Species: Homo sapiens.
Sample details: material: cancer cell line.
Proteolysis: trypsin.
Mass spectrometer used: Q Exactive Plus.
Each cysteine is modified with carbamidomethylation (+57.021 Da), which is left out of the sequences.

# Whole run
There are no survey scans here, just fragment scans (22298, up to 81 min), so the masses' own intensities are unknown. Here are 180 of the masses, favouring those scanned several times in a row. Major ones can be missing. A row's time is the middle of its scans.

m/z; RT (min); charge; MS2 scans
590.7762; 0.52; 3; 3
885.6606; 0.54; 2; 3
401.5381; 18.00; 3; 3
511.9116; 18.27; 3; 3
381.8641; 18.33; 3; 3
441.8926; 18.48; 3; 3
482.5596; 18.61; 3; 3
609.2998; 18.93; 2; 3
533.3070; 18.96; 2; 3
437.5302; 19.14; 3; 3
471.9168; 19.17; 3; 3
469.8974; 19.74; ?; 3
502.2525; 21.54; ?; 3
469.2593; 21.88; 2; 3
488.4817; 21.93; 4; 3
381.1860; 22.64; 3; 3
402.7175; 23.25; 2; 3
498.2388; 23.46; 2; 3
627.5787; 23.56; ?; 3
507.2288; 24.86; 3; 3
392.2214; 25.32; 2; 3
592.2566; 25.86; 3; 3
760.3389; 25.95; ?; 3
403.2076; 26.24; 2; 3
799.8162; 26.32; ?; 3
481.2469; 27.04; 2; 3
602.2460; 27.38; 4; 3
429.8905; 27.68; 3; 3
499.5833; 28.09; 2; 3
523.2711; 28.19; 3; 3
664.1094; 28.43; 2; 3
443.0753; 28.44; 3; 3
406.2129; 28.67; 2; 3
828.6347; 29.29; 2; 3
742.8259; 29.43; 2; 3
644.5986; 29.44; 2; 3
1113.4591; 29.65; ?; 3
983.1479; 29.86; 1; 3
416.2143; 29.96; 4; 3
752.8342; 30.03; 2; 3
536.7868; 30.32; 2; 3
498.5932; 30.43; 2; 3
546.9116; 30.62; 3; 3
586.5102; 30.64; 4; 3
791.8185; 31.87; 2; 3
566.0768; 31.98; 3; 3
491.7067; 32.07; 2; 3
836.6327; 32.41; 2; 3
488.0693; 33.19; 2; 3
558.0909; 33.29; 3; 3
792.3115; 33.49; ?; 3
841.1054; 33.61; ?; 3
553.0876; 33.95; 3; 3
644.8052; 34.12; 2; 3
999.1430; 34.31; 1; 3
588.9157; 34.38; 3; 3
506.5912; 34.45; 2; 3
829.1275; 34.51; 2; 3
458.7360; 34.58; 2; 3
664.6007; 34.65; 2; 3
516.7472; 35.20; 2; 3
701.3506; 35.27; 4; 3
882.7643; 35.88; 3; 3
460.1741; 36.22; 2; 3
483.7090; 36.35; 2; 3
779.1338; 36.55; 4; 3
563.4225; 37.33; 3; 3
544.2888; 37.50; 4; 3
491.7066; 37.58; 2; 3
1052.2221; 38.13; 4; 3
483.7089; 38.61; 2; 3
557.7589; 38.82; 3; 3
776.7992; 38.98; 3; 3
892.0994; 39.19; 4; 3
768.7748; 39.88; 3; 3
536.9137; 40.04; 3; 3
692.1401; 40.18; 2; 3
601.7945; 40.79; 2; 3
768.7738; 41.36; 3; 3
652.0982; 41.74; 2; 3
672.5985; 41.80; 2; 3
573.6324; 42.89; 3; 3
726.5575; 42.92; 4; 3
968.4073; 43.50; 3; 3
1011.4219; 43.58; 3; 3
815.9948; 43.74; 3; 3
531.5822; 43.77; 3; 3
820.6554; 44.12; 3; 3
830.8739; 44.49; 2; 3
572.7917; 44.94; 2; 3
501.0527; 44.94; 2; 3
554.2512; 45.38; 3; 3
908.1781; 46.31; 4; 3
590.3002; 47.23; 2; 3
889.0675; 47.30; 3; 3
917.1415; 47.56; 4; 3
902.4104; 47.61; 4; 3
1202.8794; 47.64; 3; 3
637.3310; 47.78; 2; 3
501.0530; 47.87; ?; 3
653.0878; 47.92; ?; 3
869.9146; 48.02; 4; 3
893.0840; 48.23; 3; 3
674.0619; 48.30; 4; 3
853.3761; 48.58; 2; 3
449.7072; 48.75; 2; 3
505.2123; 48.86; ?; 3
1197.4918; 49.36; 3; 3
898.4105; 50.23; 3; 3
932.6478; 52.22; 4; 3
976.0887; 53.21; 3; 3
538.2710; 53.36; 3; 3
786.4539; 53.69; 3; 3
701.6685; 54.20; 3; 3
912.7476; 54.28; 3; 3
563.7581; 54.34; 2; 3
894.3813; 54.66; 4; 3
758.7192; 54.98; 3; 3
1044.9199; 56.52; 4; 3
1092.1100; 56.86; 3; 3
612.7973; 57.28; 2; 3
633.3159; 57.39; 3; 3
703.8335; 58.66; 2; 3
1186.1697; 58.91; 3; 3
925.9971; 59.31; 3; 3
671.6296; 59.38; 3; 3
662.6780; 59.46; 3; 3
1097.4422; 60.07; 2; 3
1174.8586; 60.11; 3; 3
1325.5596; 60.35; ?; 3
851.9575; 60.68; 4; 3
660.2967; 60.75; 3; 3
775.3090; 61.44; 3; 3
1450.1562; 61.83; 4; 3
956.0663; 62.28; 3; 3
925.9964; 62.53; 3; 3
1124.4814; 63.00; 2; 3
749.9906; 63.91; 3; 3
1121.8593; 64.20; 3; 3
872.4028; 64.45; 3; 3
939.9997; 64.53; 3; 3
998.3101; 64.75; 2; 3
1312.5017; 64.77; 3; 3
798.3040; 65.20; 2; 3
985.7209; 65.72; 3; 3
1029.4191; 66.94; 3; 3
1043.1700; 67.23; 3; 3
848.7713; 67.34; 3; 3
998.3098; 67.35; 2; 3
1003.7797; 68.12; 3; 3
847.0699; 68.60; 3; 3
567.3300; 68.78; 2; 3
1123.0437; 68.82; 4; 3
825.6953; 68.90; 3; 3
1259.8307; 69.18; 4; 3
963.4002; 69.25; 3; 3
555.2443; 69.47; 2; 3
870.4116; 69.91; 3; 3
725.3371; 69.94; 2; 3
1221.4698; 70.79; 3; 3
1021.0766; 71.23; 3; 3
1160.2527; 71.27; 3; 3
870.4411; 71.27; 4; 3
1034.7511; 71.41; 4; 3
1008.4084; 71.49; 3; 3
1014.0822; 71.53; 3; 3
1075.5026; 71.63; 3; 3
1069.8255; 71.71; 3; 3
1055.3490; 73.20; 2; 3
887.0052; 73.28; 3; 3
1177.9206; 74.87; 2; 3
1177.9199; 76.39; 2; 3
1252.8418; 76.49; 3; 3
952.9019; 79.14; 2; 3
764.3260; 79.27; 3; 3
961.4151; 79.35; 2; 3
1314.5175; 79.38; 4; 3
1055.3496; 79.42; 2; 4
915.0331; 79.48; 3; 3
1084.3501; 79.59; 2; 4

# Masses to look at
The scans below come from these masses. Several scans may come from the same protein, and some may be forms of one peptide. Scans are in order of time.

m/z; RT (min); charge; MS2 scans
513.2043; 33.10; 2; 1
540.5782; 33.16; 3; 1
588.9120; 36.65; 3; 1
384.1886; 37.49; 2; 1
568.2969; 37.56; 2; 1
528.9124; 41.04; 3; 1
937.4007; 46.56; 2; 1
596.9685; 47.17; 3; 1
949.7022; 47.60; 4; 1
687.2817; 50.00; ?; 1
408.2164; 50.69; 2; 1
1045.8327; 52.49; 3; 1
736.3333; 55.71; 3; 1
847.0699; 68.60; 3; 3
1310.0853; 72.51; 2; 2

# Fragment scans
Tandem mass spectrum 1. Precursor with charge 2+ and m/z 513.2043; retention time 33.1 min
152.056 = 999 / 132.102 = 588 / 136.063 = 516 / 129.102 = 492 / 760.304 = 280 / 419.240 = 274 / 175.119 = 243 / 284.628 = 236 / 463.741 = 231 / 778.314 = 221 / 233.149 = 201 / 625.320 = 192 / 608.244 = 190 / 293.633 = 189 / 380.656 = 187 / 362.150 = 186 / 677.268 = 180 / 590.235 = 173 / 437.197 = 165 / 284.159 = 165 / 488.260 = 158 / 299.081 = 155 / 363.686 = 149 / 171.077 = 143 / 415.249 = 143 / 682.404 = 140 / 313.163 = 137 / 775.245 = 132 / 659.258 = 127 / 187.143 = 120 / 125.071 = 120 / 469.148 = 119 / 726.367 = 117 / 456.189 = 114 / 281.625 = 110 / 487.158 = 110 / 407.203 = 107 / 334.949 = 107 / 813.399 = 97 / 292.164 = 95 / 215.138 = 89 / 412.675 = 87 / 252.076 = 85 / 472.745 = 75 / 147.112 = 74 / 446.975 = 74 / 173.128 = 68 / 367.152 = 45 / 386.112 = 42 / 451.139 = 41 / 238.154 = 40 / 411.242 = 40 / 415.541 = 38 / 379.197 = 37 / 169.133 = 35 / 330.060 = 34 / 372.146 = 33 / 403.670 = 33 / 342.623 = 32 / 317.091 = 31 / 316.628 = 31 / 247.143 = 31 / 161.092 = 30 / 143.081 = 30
Hits:
* KYSS(ph)CSTI [medium, 75%]
* KYS(ph)SCSTI [very low, 5%]
Protein: Cyclin-Y (CCNY, Q8ND76) (or a close relative), if the peptide is right
Fragment ions (best match): 132.10 -> y1, 215.14 -> y2-H2O, 233.15 -> y2, 292.16 -> b2, 379.20 -> b3, 608.24 -> b5-H3PO4, 775.25 -> b6-H2O

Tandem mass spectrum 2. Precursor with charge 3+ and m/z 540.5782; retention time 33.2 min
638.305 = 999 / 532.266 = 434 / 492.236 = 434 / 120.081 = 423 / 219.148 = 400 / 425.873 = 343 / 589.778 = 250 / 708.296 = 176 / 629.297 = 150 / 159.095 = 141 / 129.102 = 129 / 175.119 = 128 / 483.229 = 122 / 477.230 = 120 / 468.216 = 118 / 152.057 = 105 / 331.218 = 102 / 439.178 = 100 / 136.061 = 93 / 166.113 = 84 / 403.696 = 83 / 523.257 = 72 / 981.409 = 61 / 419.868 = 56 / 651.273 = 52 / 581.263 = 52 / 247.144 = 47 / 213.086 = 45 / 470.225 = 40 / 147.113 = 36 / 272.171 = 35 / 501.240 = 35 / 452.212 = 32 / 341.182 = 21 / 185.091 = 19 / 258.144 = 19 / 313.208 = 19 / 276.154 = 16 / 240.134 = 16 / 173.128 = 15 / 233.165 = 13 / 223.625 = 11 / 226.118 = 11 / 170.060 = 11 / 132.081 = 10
Hits:
* FVPDKEFS(ph)GSDRR [low, 55%]
* FVPDKEFSGS(ph)DRR [low, 45%]
Protein: SNW domain-containing protein 1 (SNW1, Q13573)
Fragment ions (best match): 120.08 -> imm(F), 166.11 -> y2++, 175.12 -> y1, 185.09 -> int PD-CO, 213.09 -> int PD, 219.15 -> a2, 223.63 -> y3++, 240.13 -> int KE-H2O, 247.14 -> b2, 258.14 -> int KE, 313.21 -> y2-H2O, 331.22 -> y2, 341.18 -> int PDK, 403.70 -> y7-H3PO4++, 468.22 -> y8-H3PO4++, 470.23 -> int PDKE, 532.27 -> y9-H3PO4++, 589.78 -> y10-H3PO4++, 638.31 -> y11-H3PO4++

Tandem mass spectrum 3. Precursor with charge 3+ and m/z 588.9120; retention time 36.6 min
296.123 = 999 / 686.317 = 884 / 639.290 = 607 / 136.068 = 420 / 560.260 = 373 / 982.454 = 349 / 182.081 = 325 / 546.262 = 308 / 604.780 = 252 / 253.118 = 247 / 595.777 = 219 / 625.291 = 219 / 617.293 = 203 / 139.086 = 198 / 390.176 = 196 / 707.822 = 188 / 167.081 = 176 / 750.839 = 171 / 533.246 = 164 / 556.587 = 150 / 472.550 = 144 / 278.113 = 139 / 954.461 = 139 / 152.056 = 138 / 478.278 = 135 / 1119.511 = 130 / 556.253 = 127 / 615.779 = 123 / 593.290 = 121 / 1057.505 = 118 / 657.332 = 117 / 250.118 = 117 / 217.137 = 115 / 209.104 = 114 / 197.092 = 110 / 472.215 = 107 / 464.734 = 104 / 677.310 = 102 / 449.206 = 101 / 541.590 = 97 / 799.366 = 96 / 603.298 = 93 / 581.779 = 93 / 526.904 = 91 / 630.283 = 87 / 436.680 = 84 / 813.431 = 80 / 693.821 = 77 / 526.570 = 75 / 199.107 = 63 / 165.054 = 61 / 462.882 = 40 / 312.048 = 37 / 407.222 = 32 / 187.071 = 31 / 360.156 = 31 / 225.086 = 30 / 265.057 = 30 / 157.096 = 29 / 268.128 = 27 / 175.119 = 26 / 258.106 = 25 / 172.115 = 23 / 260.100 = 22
Hits:
* S(ph)PEGEQEDRPGLHAY [high, 99%]
Protein: Lymphocyte-specific protein 1 (LSP1, P33241)
Fragment ions: 167.08 -> b2-H3PO4, 182.08 -> y1, 187.07 -> int EG, 209.10 -> int HA, 253.12 -> y2, 258.11 -> int EQ, 265.06 -> b2, 296.12 -> b3-H3PO4, 390.18 -> y3, 407.22 -> y7++, 464.73 -> y8++, 533.25 -> y14+++, 556.25 -> prec-H3PO4+++, 556.59 -> prec-H3PO4+++ isotope, 593.29 -> y10++, 639.29 -> b12-H3PO4++, 657.33 -> y6, 677.31 -> y12-H2O++, 686.32 -> y12++, 707.82 -> b13-H3PO4++, 750.84 -> y13++, 799.37 -> y14++, 813.43 -> y7, 1057.51 -> y9

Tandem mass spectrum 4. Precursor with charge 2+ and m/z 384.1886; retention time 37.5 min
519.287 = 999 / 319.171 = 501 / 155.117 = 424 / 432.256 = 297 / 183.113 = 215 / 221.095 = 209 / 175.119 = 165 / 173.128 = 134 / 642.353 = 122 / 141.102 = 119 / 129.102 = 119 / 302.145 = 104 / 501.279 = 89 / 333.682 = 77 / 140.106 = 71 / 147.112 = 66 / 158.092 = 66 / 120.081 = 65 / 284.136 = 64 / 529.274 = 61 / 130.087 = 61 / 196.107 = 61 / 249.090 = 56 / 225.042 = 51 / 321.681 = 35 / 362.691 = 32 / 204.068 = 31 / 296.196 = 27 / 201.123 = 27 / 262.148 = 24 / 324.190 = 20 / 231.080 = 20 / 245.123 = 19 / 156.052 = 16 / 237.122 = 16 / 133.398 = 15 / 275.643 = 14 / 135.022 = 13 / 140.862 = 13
Hits:
* M(ox)TLSGSR [medium, 80%]
* M(ox)TSLGSR [very low, 10%]
Protein: Isoform 1 of Arf-GAP with Rho-GAP domain, ANK repeat and PH domain-containing protein 1 (ARAP1, Q96P48-1), if the peptide is right
Fragment ions (best match): 158.09 -> y1-NH3, 173.13 -> int LS-CO, 175.12 -> y1, 183.11 -> int LS-H2O, 201.12 -> int LS, 221.10 -> a2, 231.08 -> b2-H2O, 245.12 -> y2-NH3, 249.09 -> b2, 262.15 -> y2, 302.15 -> y3-NH3, 319.17 -> y3, 501.28 -> y5-H2O, 519.29 -> y5

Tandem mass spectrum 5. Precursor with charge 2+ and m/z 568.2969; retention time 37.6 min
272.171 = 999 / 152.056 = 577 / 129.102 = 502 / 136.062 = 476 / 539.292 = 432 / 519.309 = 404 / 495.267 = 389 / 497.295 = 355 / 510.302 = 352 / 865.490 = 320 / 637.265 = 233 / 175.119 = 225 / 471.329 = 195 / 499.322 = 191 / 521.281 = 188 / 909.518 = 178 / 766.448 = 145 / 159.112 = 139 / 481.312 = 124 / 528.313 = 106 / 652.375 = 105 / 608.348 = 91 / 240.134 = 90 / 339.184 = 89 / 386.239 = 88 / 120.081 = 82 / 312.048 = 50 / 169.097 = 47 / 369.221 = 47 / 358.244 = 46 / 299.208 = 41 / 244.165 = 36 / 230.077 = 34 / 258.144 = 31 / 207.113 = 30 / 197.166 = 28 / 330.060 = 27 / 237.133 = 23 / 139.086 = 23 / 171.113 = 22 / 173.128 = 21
Hits:
* KGSLLPTS(ph)PR [fairly high, 95%]
Protein: Isoform 2 of Bromodomain-containing protein 8 (BRD8, Q9H0E9-2) (or a close relative)
Fragment ions: 169.10 -> b2-NH3, 175.12 -> y1, 240.13 -> int GSL-H2O, 258.14 -> int GSL, 272.17 -> y2, 358.24 -> a4, 386.24 -> b4, 471.33 -> a5, 481.31 -> b5-H2O, 499.32 -> b5, 519.31 -> prec-H3PO4++, 539.29 -> y5-H3PO4, 637.27 -> y5, 652.38 -> y6-H3PO4, 766.45 -> b8-H3PO4, 909.52 -> y9-H3PO4

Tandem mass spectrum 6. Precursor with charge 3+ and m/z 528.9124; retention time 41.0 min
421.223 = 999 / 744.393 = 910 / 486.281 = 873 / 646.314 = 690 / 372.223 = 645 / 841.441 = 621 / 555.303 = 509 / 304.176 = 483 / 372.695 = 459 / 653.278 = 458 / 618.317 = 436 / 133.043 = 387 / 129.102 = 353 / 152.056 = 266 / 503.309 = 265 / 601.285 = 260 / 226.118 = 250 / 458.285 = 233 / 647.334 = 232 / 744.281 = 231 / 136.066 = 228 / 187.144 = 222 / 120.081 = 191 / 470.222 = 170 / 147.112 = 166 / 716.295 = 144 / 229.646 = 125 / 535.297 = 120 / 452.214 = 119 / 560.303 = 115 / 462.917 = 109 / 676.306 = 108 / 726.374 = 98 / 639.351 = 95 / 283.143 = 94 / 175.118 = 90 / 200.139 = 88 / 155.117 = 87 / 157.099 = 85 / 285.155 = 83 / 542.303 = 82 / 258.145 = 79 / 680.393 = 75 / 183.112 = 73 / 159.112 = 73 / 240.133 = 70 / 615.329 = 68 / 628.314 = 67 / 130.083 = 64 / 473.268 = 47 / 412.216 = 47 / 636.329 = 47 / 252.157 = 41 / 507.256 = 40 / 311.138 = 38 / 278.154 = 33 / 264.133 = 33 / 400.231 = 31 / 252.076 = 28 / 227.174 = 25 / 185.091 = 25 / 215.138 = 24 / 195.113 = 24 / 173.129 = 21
Hits:
* RFS(ph)LCPPSSTPQK [high, 99%]
Protein: Oxysterol-binding protein-related protein 5 (OSBPL5, Q9H0X9)
Fragment ions: 120.08 -> imm(F), 129.10 -> y1-H2O, 133.04 -> imm(C(cam)), 147.11 -> y1, 185.09 -> int PS, 195.11 -> int PP, 226.12 -> int PQ, 258.15 -> y2-NH3, 304.18 -> b2, 372.22 -> y3, 372.70 -> y7++, 412.22 -> y8-H2O++, 421.22 -> y8++, 470.22 -> int PPSST, 473.27 -> y4, 486.28 -> b4-H3PO4, 560.30 -> y5, 646.31 -> b5-H3PO4, 647.33 -> y6, 716.30 -> a5, 726.37 -> y7-H2O, 744.28 -> b5, 744.39 -> y7, 841.44 -> y8

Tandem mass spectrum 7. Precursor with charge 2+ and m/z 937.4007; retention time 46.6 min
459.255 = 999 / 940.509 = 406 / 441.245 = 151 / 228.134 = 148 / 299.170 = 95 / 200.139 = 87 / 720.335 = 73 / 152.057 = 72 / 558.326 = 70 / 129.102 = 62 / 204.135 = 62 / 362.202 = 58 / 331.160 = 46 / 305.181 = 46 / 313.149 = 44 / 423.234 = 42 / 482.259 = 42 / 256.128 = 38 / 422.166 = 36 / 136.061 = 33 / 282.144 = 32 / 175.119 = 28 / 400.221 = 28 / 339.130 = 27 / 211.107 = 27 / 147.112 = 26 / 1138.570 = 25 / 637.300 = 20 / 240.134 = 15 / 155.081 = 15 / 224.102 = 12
Hits:
* NLATS(ph)ADT(ph)PPSTVPGTGK [fairly high, 90%]
* NLAT(ph)SADT(ph)PPSTVPGTGK [very low, 5%]
Protein: Serine/threonine-protein kinase SMG1 (SMG1, Q96Q15)
Fragment ions (best match): 129.10 -> y1-H2O, 147.11 -> y1, 155.08 -> int PG, 200.14 -> a2, 204.14 -> y2, 211.11 -> b2-NH3, 228.13 -> b2, 256.13 -> int PGT, 282.14 -> b3-NH3, 299.17 -> b3, 305.18 -> y3, 313.15 -> int PGTG, 362.20 -> y4, 400.22 -> b4, 441.25 -> y5-H2O, 459.26 -> y5, 482.26 -> int PPSTV, 558.33 -> y6, 940.51 -> y10, 1138.57 -> y12-H3PO4

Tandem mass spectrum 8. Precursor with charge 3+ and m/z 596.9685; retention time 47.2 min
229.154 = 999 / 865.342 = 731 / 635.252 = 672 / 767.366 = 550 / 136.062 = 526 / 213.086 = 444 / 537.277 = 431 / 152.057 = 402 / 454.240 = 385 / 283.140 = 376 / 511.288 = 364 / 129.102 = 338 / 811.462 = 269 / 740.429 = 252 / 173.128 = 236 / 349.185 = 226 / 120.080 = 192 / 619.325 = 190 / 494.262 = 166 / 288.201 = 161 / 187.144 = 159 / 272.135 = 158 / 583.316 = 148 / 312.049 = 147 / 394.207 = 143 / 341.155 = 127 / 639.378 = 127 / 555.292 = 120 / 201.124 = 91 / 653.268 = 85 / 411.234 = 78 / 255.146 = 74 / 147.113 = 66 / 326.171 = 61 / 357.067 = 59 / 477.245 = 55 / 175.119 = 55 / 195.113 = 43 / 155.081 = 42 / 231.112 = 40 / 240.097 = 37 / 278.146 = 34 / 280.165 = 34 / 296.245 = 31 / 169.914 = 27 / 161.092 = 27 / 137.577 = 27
Hits:
* RDS(ph)ITPDIATKPGQPL [high, 98%]
Protein: Zinc finger protein 800 (ZNF800, Q2TB10)
Fragment ions: 155.08 -> int PG, 213.09 -> int PD, 229.15 -> y2, 272.14 -> b2, 278.15 -> b5-H3PO4++, 283.14 -> int PGQ, 326.17 -> int PDI, 341.16 -> b3-H3PO4, 411.23 -> int KPGQ, 454.24 -> b4-H3PO4, 494.26 -> y5-NH3, 511.29 -> y5, 555.29 -> b5-H3PO4, 635.25 -> b5-H2O, 639.38 -> y6, 653.27 -> b5, 740.43 -> y7, 767.37 -> b7-H3PO4, 811.46 -> y8, 865.34 -> b7

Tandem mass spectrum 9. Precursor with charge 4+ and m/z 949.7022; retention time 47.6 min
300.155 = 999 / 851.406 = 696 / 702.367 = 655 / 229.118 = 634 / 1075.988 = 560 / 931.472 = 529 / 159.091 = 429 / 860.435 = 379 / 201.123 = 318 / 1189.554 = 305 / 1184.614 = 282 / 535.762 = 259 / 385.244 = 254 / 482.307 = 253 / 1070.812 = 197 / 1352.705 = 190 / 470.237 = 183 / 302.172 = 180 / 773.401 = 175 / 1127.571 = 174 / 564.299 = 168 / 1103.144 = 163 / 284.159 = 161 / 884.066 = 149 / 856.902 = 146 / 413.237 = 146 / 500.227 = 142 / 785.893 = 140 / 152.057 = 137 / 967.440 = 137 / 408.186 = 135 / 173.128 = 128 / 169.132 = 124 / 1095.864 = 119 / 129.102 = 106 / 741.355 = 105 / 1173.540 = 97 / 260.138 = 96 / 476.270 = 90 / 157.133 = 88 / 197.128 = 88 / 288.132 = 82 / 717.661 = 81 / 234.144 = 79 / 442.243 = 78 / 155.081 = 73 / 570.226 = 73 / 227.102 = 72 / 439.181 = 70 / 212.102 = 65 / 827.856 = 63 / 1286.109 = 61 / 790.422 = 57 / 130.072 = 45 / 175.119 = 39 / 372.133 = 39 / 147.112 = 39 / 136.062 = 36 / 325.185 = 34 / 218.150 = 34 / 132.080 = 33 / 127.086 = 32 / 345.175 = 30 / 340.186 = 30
Hits:
* VEAIPNCKSEEETS(ph)PLVTHQNPAGPVASAPELESK [medium, 65%]
* VEAIPNCKSEEET(ph)SPLVTHQNPAGPVASAPELESK [very low, 10%]
* VEAIPNCKS(ph)EEETSPLVTHQNPAGPVASAPELESK [very low, 10%]
Protein: Neutral amino acid transporter A (SLC1A4, P43007)
Fragment ions (best match): 127.09 -> int GP-CO, 129.10 -> y1-H2O, 147.11 -> y1, 155.08 -> int GP, 169.13 -> int PV-CO, 197.13 -> int PV, 201.12 -> a2, 212.10 -> int PN, 227.10 -> int PE, 229.12 -> b2, 234.14 -> y2, 300.16 -> b3, 325.19 -> int IPN, 340.19 -> int PEL, 345.18 -> y3-H2O, 372.13 -> int PNC, 385.24 -> a4, 413.24 -> b4, 476.27 -> y4, 500.23 -> int PNCK, 564.30 -> y11++, 702.37 -> y6, 773.40 -> y7, 860.44 -> y8, 931.47 -> y9, 1184.61 -> y12, 1286.11 -> b24-H3PO4++, 1352.71 -> y14

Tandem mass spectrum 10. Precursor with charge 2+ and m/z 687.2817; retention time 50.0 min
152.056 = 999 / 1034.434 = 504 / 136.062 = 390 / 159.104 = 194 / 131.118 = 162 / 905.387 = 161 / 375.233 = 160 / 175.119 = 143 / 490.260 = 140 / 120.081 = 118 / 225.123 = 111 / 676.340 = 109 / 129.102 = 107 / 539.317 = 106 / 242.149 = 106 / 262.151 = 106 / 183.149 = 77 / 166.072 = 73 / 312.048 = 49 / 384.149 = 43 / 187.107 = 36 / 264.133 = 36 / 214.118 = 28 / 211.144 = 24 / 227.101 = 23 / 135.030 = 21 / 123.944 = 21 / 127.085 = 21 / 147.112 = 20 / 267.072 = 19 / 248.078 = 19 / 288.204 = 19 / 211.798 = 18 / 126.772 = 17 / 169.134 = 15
Hits:
* LQES(ph)CWDLSR [high, 99%]
Protein: Transcription factor 20 (TCF20, Q9UGU0)
Fragment ions: 175.12 -> y1, 225.12 -> b2-NH3, 242.15 -> b2, 262.15 -> y2, 375.23 -> y3, 490.26 -> y4, 676.34 -> y5, 905.39 -> y7-H3PO4, 1034.43 -> y8-H3PO4

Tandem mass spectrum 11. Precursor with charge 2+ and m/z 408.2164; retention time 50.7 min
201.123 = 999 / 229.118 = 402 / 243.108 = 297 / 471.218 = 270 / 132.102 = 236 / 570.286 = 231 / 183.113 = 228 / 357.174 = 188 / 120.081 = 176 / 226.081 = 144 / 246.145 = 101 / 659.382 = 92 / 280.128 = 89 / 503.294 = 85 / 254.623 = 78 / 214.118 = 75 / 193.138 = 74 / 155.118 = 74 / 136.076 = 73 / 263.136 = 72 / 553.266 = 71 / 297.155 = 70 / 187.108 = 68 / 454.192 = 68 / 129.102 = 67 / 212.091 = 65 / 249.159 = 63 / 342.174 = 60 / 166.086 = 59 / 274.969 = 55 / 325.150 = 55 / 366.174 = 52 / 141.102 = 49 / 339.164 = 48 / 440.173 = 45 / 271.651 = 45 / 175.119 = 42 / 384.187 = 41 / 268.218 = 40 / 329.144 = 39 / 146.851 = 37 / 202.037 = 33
Hits:
* DLQNVNI [fairly high, 95%]
Protein: Prohibitin 1 (PHB1, P35232)
Fragment ions: 132.10 -> y1, 201.12 -> a2, 214.12 -> int NV, 229.12 -> b2, 243.11 -> int QN, 246.15 -> y2, 339.16 -> b3-H2O, 342.17 -> int QNV, 357.17 -> b3, 454.19 -> b4-NH3, 471.22 -> b4, 570.29 -> b5

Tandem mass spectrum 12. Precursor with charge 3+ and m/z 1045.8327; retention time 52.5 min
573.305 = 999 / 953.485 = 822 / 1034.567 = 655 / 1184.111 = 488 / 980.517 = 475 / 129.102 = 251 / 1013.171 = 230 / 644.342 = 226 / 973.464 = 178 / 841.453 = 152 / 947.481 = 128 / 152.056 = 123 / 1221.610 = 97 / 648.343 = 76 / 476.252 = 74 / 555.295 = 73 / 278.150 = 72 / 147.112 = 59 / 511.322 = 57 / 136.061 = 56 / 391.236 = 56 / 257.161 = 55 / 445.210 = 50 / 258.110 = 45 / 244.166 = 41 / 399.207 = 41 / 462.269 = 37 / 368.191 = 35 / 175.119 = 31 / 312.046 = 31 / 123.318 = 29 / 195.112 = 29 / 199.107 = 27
Hits:
* KQELANSSDATLPDRPLS(ph)PPLT(ph)APPTMK [medium, 80%]
* KQELANSSDAT(ph)LPDRPLSPPLT(ph)APPTMK [very low, 5%]
Protein: Rap1 GTPase-activating protein 2 (RAP1GAP2, Q684P5)
Fragment ions (best match): 129.10 -> y1-H2O, 147.11 -> y1, 195.11 -> int PP, 199.11 -> int PT, 257.16 -> b2, 258.11 -> int QE, 278.15 -> y2, 368.19 -> b3-H2O, 476.25 -> y4, 555.30 -> y5-H2O, 573.31 -> y5, 644.34 -> y6, 953.49 -> b18-H3PO4++, 973.46 -> b9, 1013.17 -> prec-H3PO4+++, 1034.57 -> y10-H3PO4

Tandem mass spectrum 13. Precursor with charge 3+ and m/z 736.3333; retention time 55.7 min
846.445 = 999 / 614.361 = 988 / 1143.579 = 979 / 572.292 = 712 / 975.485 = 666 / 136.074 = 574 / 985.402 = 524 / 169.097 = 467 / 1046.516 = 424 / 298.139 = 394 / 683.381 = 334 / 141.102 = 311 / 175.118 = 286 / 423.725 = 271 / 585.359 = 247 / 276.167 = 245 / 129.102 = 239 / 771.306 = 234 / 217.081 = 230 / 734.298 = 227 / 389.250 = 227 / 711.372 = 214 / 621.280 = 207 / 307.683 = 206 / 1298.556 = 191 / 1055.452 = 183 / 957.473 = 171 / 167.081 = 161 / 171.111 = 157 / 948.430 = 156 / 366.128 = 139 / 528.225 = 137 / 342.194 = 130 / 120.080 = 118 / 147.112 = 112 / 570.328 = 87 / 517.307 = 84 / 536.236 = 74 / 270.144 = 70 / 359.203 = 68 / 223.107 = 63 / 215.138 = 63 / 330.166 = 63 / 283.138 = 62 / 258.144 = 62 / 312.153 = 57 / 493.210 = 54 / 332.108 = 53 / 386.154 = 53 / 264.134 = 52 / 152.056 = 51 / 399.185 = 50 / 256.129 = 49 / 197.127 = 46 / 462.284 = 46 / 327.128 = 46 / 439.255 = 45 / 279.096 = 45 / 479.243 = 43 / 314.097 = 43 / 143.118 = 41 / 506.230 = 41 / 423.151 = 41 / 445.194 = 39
Hits:
* LGSYDSELTPAEYS(ph)PQLTR [high, 99%]
Protein: Mitotic spindle assembly checkpoint protein MAD1 (MAD1L1, Q9Y6D9)
Fragment ions: 136.07 -> imm(Y), 141.10 -> int PA-CO, 143.12 -> a2, 169.10 -> int PA, 171.11 -> b2, 175.12 -> y1, 197.13 -> int LT-H2O, 215.14 -> int LT, 217.08 -> int SE, 258.14 -> b3, 270.14 -> int TPA, 276.17 -> y2, 279.10 -> int YD, 298.14 -> int PAE, 307.68 -> y5++, 312.15 -> int SEL-H2O, 314.10 -> int DSE-H2O, 330.17 -> int SEL, 332.11 -> int DSE, 342.19 -> y6-H3PO4++, 366.13 -> int SYD, 389.25 -> y3, 399.19 -> int TPAE, 423.15 -> int GSYD, 423.73 -> y7-H3PO4++, 445.19 -> int DSEL, 517.31 -> y4, 528.23 -> y8-H2O++, 536.24 -> b5, 572.29 -> y10-H3PO4++, 614.36 -> y5, 621.28 -> y10++, 683.38 -> y6-H3PO4, 734.30 -> b7-H2O, 846.45 -> y7-H3PO4, 948.43 -> b9-H2O, 975.49 -> y8-H3PO4, 1046.52 -> y9-H3PO4, 1055.45 -> y8-H2O, 1143.58 -> y10-H3PO4

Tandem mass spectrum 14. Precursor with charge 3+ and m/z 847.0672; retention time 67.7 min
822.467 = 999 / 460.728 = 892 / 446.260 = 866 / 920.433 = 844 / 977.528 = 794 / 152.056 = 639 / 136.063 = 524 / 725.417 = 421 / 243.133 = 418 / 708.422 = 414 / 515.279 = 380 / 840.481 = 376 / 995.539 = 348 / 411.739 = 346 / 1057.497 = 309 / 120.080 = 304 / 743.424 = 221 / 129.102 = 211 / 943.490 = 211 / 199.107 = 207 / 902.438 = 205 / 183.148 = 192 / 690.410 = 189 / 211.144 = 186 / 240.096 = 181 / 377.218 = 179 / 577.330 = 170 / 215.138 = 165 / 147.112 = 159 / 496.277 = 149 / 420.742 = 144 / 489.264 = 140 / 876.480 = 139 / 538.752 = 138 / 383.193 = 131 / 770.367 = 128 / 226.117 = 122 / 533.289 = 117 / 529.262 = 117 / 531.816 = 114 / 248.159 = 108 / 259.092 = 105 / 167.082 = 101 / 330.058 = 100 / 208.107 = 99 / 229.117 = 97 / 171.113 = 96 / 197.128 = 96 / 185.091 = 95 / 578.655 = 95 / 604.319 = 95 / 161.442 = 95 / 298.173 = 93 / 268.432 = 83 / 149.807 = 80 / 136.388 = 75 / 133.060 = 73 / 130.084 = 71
Hits:
* TPSPLVLEGTIEQSS(ph)PPLS(ph)PTTK [medium, 80%]
* TPSPLVLEGTIEQS(ph)SPPLS(ph)PTTK [very low, 15%]
Protein: Lymphocyte-specific protein 1 (LSP1, P33241)
Fragment ions (best match): 129.10 -> y1-H2O, 130.08 -> y1-NH3, 147.11 -> y1, 167.08 -> int PS-H2O, 171.11 -> a2, 183.15 -> int PL-CO, 185.09 -> int PS, 197.13 -> int TI-H2O, 199.11 -> b2, 211.14 -> int PL, 215.14 -> int TI, 243.13 -> int LE, 248.16 -> y2, 298.17 -> int SPL, 383.19 -> b4, 411.74 -> y8-H3PO4++, 446.26 -> y4, 460.73 -> y8++, 496.28 -> b5, 515.28 -> y5-H3PO4, 538.75 -> y10-H3PO4++, 577.33 -> b6-H2O, 690.41 -> b7-H2O, 708.42 -> b7, 725.42 -> y7-H3PO4, 822.47 -> y8-H3PO4, 876.48 -> b9-H2O, 902.44 -> y8-H2O, 920.43 -> y8, 977.53 -> b10-H2O, 995.54 -> b10

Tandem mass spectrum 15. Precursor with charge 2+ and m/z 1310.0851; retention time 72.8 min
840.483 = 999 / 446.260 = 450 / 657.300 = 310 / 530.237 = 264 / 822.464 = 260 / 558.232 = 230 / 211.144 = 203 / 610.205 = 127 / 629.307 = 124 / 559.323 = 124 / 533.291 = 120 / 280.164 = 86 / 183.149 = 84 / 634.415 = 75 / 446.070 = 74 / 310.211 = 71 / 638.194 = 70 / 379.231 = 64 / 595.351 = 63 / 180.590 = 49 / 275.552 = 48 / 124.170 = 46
Hits:
* T(ph)PS(ph)PLVLEGTIEQSS(ph)PPLSPTTK [medium, 70%]
* T(ph)PS(ph)PLVLEGTIEQS(ph)SPPLSPTTK [very low, 10%]
Protein: Lymphocyte-specific protein 1 (LSP1, P33241)
Fragment ions (best match): 183.15 -> int PL-CO, 211.14 -> int PL, 310.21 -> int PLV, 446.07 -> b3, 446.26 -> y4, 533.29 -> y5, 558.23 -> b5-H3PO4, 638.19 -> b5-H2O, 657.30 -> b6-H3PO4, 822.46 -> y8-H2O, 840.48 -> y8

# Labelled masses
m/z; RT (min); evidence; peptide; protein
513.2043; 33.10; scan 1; KYSS(ph)CSTI (uncertain); CCNY (or a close relative), if the peptide is right
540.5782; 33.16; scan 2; FVPDKEFS(ph)GSDRR (site uncertain); SNW1
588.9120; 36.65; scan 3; S(ph)PEGEQEDRPGLHAY; LSP1
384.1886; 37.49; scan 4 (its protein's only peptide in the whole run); M(ox)TLSGSR (uncertain); ARAP1, if the peptide is right (rests on one peptide)
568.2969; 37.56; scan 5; KGSLLPTS(ph)PR; BRD8 (or a close relative)
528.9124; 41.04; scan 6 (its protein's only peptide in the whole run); RFS(ph)LCPPSSTPQK; OSBPL5 (rests on one peptide)
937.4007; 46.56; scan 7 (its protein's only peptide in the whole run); NLATS(ph)ADT(ph)PPSTVPGTGK (site uncertain); SMG1 (rests on one peptide)
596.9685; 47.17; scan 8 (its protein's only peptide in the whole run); RDS(ph)ITPDIATKPGQPL; ZNF800 (rests on one peptide)
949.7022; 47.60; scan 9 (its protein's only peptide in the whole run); VEAIPNCKSEEETS(ph)PLVTHQNPAGPVASAPELESK (site uncertain); SLC1A4 (rests on one peptide)
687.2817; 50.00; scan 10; LQES(ph)CWDLSR; TCF20
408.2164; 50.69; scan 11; DLQNVNI; PHB1
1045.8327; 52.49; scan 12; KQELANSSDATLPDRPLS(ph)PPLT(ph)APPTMK (site uncertain); RAP1GAP2
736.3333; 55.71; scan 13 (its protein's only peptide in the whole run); LGSYDSELTPAEYS(ph)PQLTR; MAD1L1 (rests on one peptide)
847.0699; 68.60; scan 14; TPSPLVLEGTIEQSS(ph)PPLS(ph)PTTK (site uncertain); LSP1
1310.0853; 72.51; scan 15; T(ph)PS(ph)PLVLEGTIEQSS(ph)PPLSPTTK (site uncertain); LSP1

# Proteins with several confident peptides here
- Scans 3, 14 and 15: 2 peptides of Lymphocyte-specific protein 1 (LSP1, P33241). These scans cover residues 111-125 and 175-197 of its 339 residues.